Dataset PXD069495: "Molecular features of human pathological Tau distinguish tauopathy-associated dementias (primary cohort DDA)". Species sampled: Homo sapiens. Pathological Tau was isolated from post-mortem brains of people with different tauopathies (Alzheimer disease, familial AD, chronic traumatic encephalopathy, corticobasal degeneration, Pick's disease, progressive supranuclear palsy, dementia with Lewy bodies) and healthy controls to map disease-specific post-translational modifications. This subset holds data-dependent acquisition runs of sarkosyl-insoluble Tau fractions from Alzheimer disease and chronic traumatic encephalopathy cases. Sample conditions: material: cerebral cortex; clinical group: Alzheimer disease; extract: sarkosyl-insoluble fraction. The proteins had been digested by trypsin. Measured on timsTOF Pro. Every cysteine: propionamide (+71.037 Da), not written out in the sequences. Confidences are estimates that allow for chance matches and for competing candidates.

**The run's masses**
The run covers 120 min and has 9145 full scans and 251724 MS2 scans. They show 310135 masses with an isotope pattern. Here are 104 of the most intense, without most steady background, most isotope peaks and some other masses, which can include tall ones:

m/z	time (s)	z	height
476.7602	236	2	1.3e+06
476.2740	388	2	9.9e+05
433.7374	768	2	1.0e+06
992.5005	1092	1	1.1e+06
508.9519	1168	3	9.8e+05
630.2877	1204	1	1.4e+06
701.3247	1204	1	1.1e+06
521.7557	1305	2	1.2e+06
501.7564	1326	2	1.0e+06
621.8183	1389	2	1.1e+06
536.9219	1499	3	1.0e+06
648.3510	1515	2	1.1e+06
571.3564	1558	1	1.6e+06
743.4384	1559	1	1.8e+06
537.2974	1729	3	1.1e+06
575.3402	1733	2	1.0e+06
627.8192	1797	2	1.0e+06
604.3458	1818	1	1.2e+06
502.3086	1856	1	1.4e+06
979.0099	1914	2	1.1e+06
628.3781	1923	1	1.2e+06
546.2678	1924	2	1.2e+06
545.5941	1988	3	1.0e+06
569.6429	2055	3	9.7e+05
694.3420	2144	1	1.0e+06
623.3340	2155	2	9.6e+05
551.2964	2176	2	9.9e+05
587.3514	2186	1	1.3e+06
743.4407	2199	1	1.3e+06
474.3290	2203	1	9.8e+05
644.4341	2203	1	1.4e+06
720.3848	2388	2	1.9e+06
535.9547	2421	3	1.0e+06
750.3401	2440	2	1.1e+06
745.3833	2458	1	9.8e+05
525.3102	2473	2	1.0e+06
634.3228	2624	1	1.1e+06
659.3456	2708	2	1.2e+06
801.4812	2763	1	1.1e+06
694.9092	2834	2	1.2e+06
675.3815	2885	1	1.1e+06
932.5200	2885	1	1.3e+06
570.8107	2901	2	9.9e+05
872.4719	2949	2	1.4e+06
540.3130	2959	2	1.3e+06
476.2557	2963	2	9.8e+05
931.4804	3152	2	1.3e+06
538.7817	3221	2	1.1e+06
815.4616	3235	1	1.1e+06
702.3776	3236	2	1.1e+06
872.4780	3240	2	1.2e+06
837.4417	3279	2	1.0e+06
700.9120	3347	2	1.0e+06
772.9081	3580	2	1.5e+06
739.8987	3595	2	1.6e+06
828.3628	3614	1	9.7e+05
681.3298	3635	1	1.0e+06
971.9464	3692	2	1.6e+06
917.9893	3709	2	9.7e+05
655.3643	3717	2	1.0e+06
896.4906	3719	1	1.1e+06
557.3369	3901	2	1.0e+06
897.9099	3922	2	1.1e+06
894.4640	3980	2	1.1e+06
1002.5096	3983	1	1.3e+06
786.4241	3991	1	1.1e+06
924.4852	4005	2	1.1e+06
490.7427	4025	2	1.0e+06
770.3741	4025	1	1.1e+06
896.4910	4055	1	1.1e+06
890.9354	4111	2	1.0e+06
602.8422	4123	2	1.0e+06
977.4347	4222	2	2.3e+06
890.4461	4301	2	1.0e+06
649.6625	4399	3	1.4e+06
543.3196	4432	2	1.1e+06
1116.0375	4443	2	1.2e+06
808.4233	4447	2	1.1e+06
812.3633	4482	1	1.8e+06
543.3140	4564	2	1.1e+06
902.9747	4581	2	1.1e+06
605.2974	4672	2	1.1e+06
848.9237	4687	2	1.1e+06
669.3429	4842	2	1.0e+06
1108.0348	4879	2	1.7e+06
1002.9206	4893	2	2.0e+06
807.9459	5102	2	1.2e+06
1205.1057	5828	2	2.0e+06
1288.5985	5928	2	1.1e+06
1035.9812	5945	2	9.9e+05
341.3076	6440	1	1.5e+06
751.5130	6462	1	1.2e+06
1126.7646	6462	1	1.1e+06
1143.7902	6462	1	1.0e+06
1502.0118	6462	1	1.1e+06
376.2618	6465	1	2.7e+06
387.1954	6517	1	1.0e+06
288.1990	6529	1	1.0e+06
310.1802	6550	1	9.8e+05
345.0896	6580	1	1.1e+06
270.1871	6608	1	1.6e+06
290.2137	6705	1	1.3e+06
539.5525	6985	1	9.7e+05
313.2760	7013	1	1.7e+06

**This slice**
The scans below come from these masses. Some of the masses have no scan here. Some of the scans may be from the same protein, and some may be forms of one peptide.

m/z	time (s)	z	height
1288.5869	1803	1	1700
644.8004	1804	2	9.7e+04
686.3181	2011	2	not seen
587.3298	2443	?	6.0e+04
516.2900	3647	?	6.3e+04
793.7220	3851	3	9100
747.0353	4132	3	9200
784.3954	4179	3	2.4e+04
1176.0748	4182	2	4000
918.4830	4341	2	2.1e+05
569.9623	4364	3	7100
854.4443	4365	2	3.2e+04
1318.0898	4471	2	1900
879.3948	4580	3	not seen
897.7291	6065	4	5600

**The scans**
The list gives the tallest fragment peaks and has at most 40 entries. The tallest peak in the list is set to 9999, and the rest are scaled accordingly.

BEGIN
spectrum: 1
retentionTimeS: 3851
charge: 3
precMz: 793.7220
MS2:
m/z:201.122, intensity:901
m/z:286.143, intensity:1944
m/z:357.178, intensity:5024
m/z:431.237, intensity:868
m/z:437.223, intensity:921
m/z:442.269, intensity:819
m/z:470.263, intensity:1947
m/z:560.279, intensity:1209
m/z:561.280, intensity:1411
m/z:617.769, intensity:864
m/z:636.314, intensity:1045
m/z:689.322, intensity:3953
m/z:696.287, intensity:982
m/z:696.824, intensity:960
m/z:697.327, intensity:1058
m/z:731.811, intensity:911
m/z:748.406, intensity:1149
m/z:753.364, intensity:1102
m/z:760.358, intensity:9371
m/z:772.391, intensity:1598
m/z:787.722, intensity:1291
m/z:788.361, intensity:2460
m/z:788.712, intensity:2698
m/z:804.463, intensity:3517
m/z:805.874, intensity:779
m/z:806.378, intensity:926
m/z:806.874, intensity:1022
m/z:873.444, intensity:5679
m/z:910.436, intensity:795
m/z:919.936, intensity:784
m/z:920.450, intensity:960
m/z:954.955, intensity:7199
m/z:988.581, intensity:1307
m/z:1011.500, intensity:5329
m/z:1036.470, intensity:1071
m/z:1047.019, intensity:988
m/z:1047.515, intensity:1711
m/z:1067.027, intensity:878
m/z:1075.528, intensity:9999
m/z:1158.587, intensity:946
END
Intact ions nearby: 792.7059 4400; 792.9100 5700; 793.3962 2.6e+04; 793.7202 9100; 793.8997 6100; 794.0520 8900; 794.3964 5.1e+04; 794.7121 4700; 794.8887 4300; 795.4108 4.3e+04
Ranking:
* (+27.99)-KGDTFSCMVGHEALPLAFTQK - 0.20
* KGDTFS(+27.99)CMVGHEALPLAFTQK - 0.10
Source protein: Immunoglobulin heavy constant alpha 1 (IGHA1, P01876), if the peptide is right
Matched peaks, taking the likeliest candidate: {"b12^2": 696.287, "b13^2": 731.811, "precursor-H2O^3": 787.722, "b14^2": 788.361, "y7": 804.463, "b17-H2O^2": 919.936, "y9": 988.581}

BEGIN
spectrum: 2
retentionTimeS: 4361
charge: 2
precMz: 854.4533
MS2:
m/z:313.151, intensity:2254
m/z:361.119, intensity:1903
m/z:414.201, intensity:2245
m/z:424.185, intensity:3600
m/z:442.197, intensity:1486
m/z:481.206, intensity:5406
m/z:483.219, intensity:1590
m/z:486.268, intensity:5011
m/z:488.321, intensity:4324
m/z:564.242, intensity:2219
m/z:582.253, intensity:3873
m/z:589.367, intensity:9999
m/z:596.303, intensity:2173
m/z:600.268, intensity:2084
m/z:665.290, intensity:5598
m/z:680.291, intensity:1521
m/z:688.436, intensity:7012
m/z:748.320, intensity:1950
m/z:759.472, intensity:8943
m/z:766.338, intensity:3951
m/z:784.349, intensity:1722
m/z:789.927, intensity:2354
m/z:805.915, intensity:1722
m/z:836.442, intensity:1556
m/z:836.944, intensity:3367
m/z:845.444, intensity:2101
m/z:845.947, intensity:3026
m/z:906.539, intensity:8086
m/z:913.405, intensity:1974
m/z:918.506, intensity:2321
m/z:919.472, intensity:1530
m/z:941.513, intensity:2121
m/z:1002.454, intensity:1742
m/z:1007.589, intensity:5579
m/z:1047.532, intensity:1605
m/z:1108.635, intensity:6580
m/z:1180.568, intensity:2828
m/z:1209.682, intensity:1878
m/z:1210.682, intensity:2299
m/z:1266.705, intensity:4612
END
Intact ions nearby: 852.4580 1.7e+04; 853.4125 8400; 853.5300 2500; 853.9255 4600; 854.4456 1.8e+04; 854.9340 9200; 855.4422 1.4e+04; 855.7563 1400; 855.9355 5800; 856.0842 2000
Ranking:
* EPSQGTTTFAVTSILR - 0.99
Source protein: Immunoglobulin heavy constant alpha 1 (IGHA1, P01876)
Matched peaks: {"internal-PSQ": 313.151, "a4": 414.201, "b4-H2O": 424.185, "b4": 442.197, "b5-H2O": 481.206, "y4": 488.321, "b6-H2O": 582.253, "y5": 589.367, "b6": 600.268, "y6": 688.436, "y7": 759.472, "b8-H2O": 784.349, "y15^2": 789.927, "precursor-H2O^2": 845.444, "precursor-H2O^2 isotope": 845.947, "y8": 906.539, "b10-H2O": 1002.454, "y9": 1007.589, "y10": 1108.635, "y11": 1209.682, "y11 isotope": 1210.682, "y12": 1266.705}

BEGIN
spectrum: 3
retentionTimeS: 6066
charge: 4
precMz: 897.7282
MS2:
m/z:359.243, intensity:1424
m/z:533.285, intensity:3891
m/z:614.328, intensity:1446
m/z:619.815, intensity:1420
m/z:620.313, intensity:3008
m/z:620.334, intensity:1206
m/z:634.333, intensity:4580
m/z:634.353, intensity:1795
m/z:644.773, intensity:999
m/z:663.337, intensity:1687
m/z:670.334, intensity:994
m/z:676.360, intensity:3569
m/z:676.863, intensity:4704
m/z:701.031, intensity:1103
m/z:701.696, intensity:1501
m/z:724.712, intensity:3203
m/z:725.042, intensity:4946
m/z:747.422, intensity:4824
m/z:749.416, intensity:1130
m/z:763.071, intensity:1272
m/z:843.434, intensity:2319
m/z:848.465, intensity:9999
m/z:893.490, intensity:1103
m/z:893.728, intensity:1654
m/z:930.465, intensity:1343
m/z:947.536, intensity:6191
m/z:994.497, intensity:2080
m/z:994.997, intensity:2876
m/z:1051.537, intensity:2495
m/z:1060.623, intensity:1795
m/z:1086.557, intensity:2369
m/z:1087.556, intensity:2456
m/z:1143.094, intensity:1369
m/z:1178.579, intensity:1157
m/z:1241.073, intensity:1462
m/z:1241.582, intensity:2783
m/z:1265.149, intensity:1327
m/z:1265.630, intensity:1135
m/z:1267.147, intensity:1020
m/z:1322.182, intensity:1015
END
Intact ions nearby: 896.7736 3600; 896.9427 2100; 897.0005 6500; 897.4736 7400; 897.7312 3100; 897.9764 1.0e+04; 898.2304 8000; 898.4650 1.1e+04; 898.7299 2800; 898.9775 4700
Ranking:
* SGNTFRPEVHLLPPPSEELALNELVTLTCLAR - 0.90
Source protein: Immunoglobulin heavy constant alpha 1 (IGHA1, P01876) (or a close relative)
Matched peaks: {"y3": 359.243, "y4": 533.285, "b11^2": 619.815, "b17^3": 620.313, "y5": 634.333, "b18^3": 663.337, "b12^2": 676.360, "b12^2 isotope": 676.863, "b19^3": 701.031, "b20^3": 724.712, "b20^3 isotope": 725.042, "y6": 747.422, "b23^3": 843.434, "y7": 848.465, "y8": 947.536, "b18^2": 994.497, "b18^2 isotope": 994.997, "y9": 1060.623, "b20^2": 1086.557, "b21^2": 1143.094}

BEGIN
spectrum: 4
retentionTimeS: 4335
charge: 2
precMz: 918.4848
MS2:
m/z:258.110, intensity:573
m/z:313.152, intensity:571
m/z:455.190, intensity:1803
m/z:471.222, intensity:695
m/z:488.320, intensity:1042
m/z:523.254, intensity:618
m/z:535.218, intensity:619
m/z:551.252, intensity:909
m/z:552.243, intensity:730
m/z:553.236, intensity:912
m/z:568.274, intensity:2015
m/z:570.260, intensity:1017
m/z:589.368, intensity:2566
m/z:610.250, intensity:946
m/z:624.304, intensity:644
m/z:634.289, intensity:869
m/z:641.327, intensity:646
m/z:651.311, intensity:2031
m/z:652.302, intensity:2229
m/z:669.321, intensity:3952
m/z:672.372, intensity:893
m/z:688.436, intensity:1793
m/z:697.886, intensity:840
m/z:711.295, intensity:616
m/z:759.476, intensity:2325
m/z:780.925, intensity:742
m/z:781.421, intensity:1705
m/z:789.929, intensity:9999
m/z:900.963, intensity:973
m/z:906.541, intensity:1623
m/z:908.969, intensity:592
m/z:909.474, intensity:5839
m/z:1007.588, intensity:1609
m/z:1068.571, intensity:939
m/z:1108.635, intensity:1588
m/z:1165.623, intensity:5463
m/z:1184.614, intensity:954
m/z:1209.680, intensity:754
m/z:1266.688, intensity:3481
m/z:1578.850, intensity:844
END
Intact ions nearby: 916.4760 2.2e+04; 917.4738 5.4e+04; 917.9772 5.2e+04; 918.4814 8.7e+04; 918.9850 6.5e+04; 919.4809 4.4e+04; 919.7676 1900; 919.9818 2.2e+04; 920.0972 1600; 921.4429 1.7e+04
Against scan 2, this peptide measures about 128.06 Da heavier. Recurring here: scan 2's y5, y6, y7, y8, y9, y10, y11 and y15^2.
Ranking:
* QEPSQGTTTFAVTSILR - 0.99
Source protein: Immunoglobulin heavy constant alpha 1 (IGHA1, P01876)
Matched peaks: {"b2": 258.110, "internal-PSQ": 313.152, "internal-PSQGT": 471.222, "y4": 488.320, "b5-H2O": 552.243, "y5": 589.368, "b6-NH3": 610.250, "y6": 688.436, "y13^2": 697.886, "b7-NH3": 711.295, "y7": 759.476, "y15-H2O^2": 780.925, "y15-NH3^2": 781.421, "y15^2": 789.929, "y8": 906.541, "precursor-H2O^2": 909.474, "y9": 1007.588, "y10": 1108.635, "y11": 1209.680, "y15": 1578.850}
Another precursor seems to contribute: DGPNALTPPPTTPEWIK (2+), giving b5 455.190, b6 568.274, b7 669.321, y5 672.372, y9 1068.571, y10 1165.623

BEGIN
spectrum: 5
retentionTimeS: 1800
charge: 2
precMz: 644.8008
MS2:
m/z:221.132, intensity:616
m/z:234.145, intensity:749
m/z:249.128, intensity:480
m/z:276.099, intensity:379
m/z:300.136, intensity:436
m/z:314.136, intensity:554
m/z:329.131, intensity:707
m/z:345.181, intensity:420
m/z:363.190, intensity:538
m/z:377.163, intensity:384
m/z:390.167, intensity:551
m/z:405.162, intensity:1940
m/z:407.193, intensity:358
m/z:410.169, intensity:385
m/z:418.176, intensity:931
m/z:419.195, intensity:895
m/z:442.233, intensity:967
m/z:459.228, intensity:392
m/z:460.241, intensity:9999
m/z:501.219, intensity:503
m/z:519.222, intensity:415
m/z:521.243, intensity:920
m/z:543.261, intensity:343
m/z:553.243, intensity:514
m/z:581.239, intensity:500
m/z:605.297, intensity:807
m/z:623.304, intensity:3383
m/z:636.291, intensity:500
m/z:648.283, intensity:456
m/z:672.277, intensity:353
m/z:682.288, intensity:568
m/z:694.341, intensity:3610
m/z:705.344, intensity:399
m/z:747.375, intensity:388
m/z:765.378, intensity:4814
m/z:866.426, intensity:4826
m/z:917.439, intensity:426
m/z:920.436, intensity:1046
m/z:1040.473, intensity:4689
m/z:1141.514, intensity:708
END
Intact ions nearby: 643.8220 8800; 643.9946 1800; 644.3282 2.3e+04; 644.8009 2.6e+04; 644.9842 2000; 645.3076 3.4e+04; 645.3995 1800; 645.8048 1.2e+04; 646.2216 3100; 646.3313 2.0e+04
Ranking:
* FTCTAAYPESK - 0.99
Source protein: Immunoglobulin heavy constant alpha 1 (IGHA1, P01876)
Matched peaks: {"a2": 221.132, "y2": 234.145, "internal-TC": 276.099, "internal-PES": 314.136, "y3-H2O": 345.181, "y3": 363.190, "internal-YPE": 390.167, "b3-H2O": 405.162, "internal-TAAY": 407.193, "internal-CTAA": 418.176, "y4-H2O": 442.233, "y4": 460.241, "y5-H2O": 605.297, "y5": 623.304, "precursor-NH3^2": 636.291, "b6-H2O": 648.283, "y6": 694.341, "y7-H2O": 747.375, "y7": 765.378, "y8": 866.426, "y9": 1040.473, "y10": 1141.514}

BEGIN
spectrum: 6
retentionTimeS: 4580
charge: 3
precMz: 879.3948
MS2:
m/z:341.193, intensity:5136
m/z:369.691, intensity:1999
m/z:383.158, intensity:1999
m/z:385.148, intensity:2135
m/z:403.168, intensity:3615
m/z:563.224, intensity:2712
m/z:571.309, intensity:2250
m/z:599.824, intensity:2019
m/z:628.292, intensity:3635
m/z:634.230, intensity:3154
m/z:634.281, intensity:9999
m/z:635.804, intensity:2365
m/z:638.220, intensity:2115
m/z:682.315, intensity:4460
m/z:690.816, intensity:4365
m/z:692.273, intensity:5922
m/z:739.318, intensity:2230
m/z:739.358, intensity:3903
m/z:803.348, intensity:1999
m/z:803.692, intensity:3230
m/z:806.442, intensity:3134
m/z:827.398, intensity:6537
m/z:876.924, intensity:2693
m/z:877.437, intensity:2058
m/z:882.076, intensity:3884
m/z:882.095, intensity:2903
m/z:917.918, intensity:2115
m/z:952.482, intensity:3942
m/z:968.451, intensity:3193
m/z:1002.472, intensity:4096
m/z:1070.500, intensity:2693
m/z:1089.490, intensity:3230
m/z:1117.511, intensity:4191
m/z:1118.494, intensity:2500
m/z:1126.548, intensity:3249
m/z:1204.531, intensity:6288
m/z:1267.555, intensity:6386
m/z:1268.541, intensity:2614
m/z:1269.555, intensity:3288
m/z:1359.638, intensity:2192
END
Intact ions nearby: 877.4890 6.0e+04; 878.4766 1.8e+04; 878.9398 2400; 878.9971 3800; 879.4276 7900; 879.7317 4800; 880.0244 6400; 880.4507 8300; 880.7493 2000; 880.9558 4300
Ranking:
* DLCGCYSVSSVLPGCAEPWN(+0.98)HGK - 0.85
Source protein: Immunoglobulin heavy constant alpha 1 (IGHA1, P01876)
Matched peaks: {"y3": 341.193, "b3-H2O": 385.148, "b3": 403.168, "b5": 634.230, "y11^2": 634.281, "y12-NH3^2": 682.315, "y12^2": 690.816, "y6": 739.358, "y15^2": 827.398, "y16^2": 876.924, "y20^2": 1117.511, "y21^2": 1204.531, "y11": 1267.555}

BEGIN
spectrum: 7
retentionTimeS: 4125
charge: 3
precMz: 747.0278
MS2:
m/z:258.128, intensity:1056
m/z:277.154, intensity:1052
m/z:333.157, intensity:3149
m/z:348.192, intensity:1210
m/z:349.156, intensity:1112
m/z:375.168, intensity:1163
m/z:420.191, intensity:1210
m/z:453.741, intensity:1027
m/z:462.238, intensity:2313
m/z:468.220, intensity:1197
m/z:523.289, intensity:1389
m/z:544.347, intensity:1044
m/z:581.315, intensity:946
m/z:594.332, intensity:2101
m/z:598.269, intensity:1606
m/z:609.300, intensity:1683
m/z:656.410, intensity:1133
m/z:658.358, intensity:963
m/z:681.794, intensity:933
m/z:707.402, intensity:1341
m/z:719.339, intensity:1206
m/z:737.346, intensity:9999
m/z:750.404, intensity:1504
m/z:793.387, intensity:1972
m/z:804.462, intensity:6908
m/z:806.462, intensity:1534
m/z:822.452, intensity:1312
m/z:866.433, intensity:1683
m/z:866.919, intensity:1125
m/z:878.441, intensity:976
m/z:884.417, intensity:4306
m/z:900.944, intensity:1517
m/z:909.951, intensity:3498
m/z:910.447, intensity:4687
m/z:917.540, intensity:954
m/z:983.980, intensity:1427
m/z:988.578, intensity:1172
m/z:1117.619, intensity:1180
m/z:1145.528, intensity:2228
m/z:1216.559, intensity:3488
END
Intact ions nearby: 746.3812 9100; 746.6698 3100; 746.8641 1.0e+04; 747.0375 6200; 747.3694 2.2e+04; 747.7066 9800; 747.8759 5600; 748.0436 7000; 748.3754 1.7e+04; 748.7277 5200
Ranking:
* GDTFSCM(+15.99)VGHEALPLAFTQK - 0.90
Source protein: Immunoglobulin heavy constant alpha 1 (IGHA1, P01876)
Matched peaks: {"y4": 523.289, "y5": 594.332, "internal-PLAFTQ": 658.358, "y6": 707.402, "y7": 804.462, "y15^2": 866.433, "y16-H2O^2": 900.944, "y16^2": 909.951, "y16^2 isotope": 910.447, "y8": 917.540, "y9": 988.578, "y10": 1117.619}
Another precursor seems to contribute: IYANFFPYGDASK (2+), giving b2 277.154, b3 348.192, b4 462.238, b5 609.300, y7 737.346, y8 884.417, y10 1145.528, y11 1216.559

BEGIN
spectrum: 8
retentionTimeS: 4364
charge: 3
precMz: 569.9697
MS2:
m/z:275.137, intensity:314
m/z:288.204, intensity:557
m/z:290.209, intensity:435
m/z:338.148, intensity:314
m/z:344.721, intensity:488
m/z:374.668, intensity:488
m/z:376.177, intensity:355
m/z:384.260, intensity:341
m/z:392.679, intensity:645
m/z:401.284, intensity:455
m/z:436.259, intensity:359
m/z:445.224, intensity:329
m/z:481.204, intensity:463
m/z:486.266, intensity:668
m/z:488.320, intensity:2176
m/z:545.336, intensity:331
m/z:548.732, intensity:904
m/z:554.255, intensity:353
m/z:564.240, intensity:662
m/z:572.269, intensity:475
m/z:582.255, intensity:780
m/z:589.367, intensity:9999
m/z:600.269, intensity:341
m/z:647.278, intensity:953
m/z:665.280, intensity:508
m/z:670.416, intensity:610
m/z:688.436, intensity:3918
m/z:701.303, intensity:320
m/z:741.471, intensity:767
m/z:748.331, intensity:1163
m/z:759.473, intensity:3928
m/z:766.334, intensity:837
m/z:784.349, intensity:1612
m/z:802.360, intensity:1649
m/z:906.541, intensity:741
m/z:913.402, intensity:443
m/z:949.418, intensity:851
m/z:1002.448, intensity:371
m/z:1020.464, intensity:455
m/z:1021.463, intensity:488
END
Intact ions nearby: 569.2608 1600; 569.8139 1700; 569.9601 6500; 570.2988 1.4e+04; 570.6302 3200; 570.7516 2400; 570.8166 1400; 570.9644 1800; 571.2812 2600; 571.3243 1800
Same neutral mass as scan 2, at another charge and at about the same time. Recurring here: scan 2's b6, y4, y5, y6, y7 and y8.
Ranking:
* EPSQGTTTFAVTSILR - 0.99
Source protein: Immunoglobulin heavy constant alpha 1 (IGHA1, P01876)
Matched peaks: {"y2": 288.204, "y6^2": 344.721, "y3-NH3": 384.260, "y3": 401.284, "b5-H2O": 481.204, "y4": 488.320, "a6": 572.269, "b6-H2O": 582.255, "y5": 589.367, "b6": 600.269, "y6": 688.436, "y7": 759.473, "b8-H2O": 784.349, "b8": 802.360, "y8": 906.541, "b9": 949.418, "b10-H2O": 1002.448, "b10": 1020.464, "b10 isotope": 1021.463}

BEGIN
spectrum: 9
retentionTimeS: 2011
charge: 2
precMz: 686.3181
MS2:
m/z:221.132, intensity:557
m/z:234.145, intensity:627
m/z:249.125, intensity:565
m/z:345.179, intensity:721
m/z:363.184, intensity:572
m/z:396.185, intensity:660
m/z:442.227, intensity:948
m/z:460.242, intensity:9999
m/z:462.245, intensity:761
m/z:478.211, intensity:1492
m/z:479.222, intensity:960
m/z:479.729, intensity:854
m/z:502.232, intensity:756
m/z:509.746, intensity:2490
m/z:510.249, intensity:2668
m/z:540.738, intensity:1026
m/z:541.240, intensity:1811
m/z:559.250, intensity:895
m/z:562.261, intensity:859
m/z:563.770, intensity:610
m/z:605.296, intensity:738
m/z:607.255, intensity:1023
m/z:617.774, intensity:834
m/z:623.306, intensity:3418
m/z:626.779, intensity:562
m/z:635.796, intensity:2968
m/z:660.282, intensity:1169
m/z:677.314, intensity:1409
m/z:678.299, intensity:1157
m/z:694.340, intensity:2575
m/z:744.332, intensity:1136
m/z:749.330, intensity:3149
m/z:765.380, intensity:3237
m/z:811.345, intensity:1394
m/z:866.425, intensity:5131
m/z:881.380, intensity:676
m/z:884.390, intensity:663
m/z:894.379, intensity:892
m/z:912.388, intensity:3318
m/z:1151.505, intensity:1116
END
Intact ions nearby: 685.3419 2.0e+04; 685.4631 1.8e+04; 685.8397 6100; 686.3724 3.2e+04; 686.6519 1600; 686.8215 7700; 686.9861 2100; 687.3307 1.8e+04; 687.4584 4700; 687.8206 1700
Against scan 5, this peptide measures about 83.03 Da heavier. The peaks in common include scan 5's y2, y3, y4, y5, y6, y7 and y8.
Ranking:
* TFT(-18.01)CTAAYPESK - 0.90
Source protein: Immunoglobulin heavy constant alpha 1 (IGHA1, P01876)
Matched peaks: {"a2": 221.132, "y2": 234.145, "b2": 249.125, "y3-H2O": 345.179, "y3": 363.184, "y4-H2O": 442.227, "y4": 460.242, "y10^2": 562.261, "y5-H2O": 605.296, "b5": 607.255, "y5": 623.306, "y11-H2O^2": 626.779, "y11^2": 635.796, "b6-H2O": 660.282, "precursor-H2O^2": 677.314, "b6": 678.299, "y6": 694.340, "b7": 749.330, "y7": 765.380, "y8": 866.425, "b8-H2O": 894.379, "b8": 912.388}

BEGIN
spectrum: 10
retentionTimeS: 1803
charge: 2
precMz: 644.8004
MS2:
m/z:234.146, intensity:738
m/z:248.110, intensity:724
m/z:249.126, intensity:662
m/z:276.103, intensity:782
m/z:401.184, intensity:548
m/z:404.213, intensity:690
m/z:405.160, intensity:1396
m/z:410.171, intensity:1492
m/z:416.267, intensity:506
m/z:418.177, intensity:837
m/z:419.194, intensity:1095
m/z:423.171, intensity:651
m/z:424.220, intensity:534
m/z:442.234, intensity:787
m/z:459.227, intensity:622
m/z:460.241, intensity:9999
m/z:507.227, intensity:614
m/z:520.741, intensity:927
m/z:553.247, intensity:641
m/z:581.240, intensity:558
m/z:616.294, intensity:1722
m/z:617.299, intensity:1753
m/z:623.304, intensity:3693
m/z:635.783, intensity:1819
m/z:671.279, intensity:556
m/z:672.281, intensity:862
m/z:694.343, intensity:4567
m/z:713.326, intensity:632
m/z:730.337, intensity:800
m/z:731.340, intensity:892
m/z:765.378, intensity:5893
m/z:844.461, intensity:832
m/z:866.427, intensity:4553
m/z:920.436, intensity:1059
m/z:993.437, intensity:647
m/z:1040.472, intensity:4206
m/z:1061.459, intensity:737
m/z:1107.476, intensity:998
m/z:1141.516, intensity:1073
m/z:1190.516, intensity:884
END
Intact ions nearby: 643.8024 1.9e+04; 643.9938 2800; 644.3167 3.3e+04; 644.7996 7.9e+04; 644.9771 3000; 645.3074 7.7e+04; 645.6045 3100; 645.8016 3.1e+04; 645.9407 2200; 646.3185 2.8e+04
The same precursor as scan 5 and at about the same time. Shared peaks include scan 5's y2, y4, y5, y6, y7, y8, y9 and y10.
Ranking:
* FTCTAAYPESK - 0.99
Source protein: Immunoglobulin heavy constant alpha 1 (IGHA1, P01876)
Matched peaks: {"y2": 234.146, "b2": 249.126, "internal-TC": 276.103, "b3-H2O": 405.160, "internal-CTAA": 418.177, "b3": 423.171, "y4-H2O": 442.234, "y4": 460.241, "y9^2": 520.741, "y5": 623.304, "y6": 694.343, "y7": 765.378, "y8": 866.427, "y9": 1040.472, "y10": 1141.516}

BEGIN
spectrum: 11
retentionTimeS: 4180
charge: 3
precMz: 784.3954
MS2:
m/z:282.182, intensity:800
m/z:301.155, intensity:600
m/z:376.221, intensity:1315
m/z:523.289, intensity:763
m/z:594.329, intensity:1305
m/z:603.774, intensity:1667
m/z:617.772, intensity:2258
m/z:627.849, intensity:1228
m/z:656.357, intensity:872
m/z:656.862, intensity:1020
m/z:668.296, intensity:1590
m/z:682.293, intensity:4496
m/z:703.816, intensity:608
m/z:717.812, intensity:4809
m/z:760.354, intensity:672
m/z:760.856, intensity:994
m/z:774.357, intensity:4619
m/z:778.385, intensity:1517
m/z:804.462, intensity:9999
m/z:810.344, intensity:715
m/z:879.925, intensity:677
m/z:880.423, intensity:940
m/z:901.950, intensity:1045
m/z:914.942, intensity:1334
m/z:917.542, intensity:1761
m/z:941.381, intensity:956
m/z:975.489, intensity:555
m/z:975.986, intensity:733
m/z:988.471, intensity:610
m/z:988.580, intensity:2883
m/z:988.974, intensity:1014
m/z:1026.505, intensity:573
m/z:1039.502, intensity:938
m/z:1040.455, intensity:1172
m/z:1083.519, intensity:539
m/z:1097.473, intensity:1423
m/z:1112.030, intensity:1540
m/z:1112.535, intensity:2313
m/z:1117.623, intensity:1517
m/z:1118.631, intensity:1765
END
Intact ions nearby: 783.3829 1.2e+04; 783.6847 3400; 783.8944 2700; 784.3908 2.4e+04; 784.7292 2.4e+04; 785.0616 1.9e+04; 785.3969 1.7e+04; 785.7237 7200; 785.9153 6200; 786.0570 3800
Relative to scan 7, this peptide measures about 112.10 Da heavier. The peaks in common include scan 7's y4, y5, y7, y8, y9 and y10.
Ranking:
* KGDTFSCMVGHEALPLAFTQK - 0.99
Source protein: Immunoglobulin heavy constant alpha 1 (IGHA1, P01876)
Matched peaks: {"internal-ALP": 282.182, "b3": 301.155, "y3": 376.221, "y4": 523.289, "y5": 594.329, "b11^2": 617.772, "y11^2": 627.849, "y12^2": 656.357, "y12^2 isotope": 656.862, "b12^2": 682.293, "b13^2": 717.812, "b14^2": 774.357, "precursor-H2O^3": 778.385, "y7": 804.462, "b7": 810.344, "y16^2": 901.950, "b17^2": 914.942, "y8": 917.542, "b8": 941.381, "y17^2": 975.489, "y17^2 isotope": 975.986, "b18^2": 988.471, "y9": 988.580, "b18^2 isotope": 988.974, "b9": 1040.455, "y19^2": 1083.519, "b10": 1097.473, "y20^2": 1112.030, "y20^2 isotope": 1112.535, "y10": 1117.623, "y10 isotope": 1118.631}

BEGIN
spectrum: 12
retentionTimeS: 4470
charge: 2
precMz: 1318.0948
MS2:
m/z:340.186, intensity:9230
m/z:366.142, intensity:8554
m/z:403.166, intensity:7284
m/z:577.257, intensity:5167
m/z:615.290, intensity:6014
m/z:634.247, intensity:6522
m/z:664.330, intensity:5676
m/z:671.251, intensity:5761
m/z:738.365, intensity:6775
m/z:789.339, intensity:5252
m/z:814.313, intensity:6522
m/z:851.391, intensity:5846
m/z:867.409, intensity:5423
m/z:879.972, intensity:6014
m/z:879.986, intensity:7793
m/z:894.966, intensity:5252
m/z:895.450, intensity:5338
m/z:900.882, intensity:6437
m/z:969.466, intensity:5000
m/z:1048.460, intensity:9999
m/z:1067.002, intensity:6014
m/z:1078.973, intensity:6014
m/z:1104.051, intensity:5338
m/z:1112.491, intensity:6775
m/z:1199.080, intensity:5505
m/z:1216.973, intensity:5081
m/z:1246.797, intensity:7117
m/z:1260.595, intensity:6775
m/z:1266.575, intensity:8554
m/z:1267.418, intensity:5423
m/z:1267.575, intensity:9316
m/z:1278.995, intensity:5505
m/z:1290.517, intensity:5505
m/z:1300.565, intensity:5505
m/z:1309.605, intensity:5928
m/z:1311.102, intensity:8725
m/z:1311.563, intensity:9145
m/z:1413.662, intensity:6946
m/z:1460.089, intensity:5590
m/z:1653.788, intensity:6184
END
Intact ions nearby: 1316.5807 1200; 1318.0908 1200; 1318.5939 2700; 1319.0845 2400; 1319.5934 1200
Against scan 6, the neutral mass is about 0.99 Da lighter. Shared peaks include that scan's b3. Moved by the same mass: that scan's y6 to 738.365, y11 to 1266.575.
Ranking:
* DLCGCYSVSSVLPGCAEPWNHGK - 0.90
Source protein: Immunoglobulin heavy constant alpha 1 (IGHA1, P01876)
Matched peaks: {"b3": 403.166, "y6": 738.365, "y7": 867.409, "y9": 1112.491, "y22^2": 1260.595, "y11": 1266.575, "y11 isotope": 1267.575}

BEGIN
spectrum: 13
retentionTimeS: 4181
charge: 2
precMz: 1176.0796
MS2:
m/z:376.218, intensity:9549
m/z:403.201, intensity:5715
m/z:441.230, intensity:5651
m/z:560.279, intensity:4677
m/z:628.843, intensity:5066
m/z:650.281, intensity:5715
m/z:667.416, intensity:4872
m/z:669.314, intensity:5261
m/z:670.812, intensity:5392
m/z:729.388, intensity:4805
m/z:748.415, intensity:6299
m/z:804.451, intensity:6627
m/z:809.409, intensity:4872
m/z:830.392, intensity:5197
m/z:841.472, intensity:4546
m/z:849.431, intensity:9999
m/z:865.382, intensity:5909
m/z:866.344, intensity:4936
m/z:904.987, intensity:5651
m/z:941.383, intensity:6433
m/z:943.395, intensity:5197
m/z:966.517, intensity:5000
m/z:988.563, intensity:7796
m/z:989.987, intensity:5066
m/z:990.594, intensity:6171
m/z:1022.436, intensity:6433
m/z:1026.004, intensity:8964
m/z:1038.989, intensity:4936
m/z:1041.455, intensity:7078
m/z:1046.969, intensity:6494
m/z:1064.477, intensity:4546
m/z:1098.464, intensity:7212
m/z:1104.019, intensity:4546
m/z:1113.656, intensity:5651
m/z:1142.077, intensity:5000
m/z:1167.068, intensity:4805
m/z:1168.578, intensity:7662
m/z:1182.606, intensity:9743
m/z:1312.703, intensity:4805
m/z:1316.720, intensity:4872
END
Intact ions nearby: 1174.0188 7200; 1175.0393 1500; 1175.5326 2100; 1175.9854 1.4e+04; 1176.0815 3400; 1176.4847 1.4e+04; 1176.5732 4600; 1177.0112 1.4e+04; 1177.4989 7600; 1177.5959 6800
Same neutral mass as scan 11, at another charge and at about the same time. Recurring here: scan 11's b8, y3, y7 and y9.
Ranking:
* KGDTFSCMVGHEALPLAFTQK - 0.90
Source protein: Immunoglobulin heavy constant alpha 1 (IGHA1, P01876)
Matched peaks: {"y3": 376.218, "y7": 804.451, "y15-H2O^2": 849.431, "b8": 941.383, "y9": 988.563, "b9-H2O": 1022.436, "y18^2": 1026.004, "b19^2": 1038.989, "precursor-H2O^2": 1167.068}

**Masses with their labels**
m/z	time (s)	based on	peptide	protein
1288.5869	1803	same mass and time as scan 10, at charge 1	FTCTAAYPESK	IGHA1
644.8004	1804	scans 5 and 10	FTCTAAYPESK	IGHA1
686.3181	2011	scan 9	TFT(-18.01)CTAAYPESK	IGHA1
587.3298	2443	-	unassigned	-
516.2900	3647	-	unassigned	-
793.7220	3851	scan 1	(+27.99)-KGDTFSCMVGHEALPLAFTQK (only a guess)	IGHA1, if the peptide is right
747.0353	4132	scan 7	GDTFSCM(+15.99)VGHEALPLAFTQK	IGHA1
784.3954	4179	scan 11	KGDTFSCMVGHEALPLAFTQK	IGHA1
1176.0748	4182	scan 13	KGDTFSCMVGHEALPLAFTQK	IGHA1
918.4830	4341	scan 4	QEPSQGTTTFAVTSILR	IGHA1
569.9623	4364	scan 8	EPSQGTTTFAVTSILR	IGHA1
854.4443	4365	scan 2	EPSQGTTTFAVTSILR	IGHA1
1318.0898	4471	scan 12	DLCGCYSVSSVLPGCAEPWNHGK	IGHA1
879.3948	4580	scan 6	DLCGCYSVSSVLPGCAEPWN(+0.98)HGK	IGHA1
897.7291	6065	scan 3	SGNTFRPEVHLLPPPSEELALNELVTLTCLAR	IGHA1 (or a close relative)

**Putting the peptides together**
- Scans 2, 3, 4, 5, 6, 7, 8, 9, 10, 11, 12 and 13: 8 peptides of Immunoglobulin heavy constant alpha 1 (IGHA1, P01876). These scans cover residues 178-212, 222-253, 283-299 and 307-327 of its 398 residues. 1 of the peptides could also come from a close relative. Scan 1 may belong here too.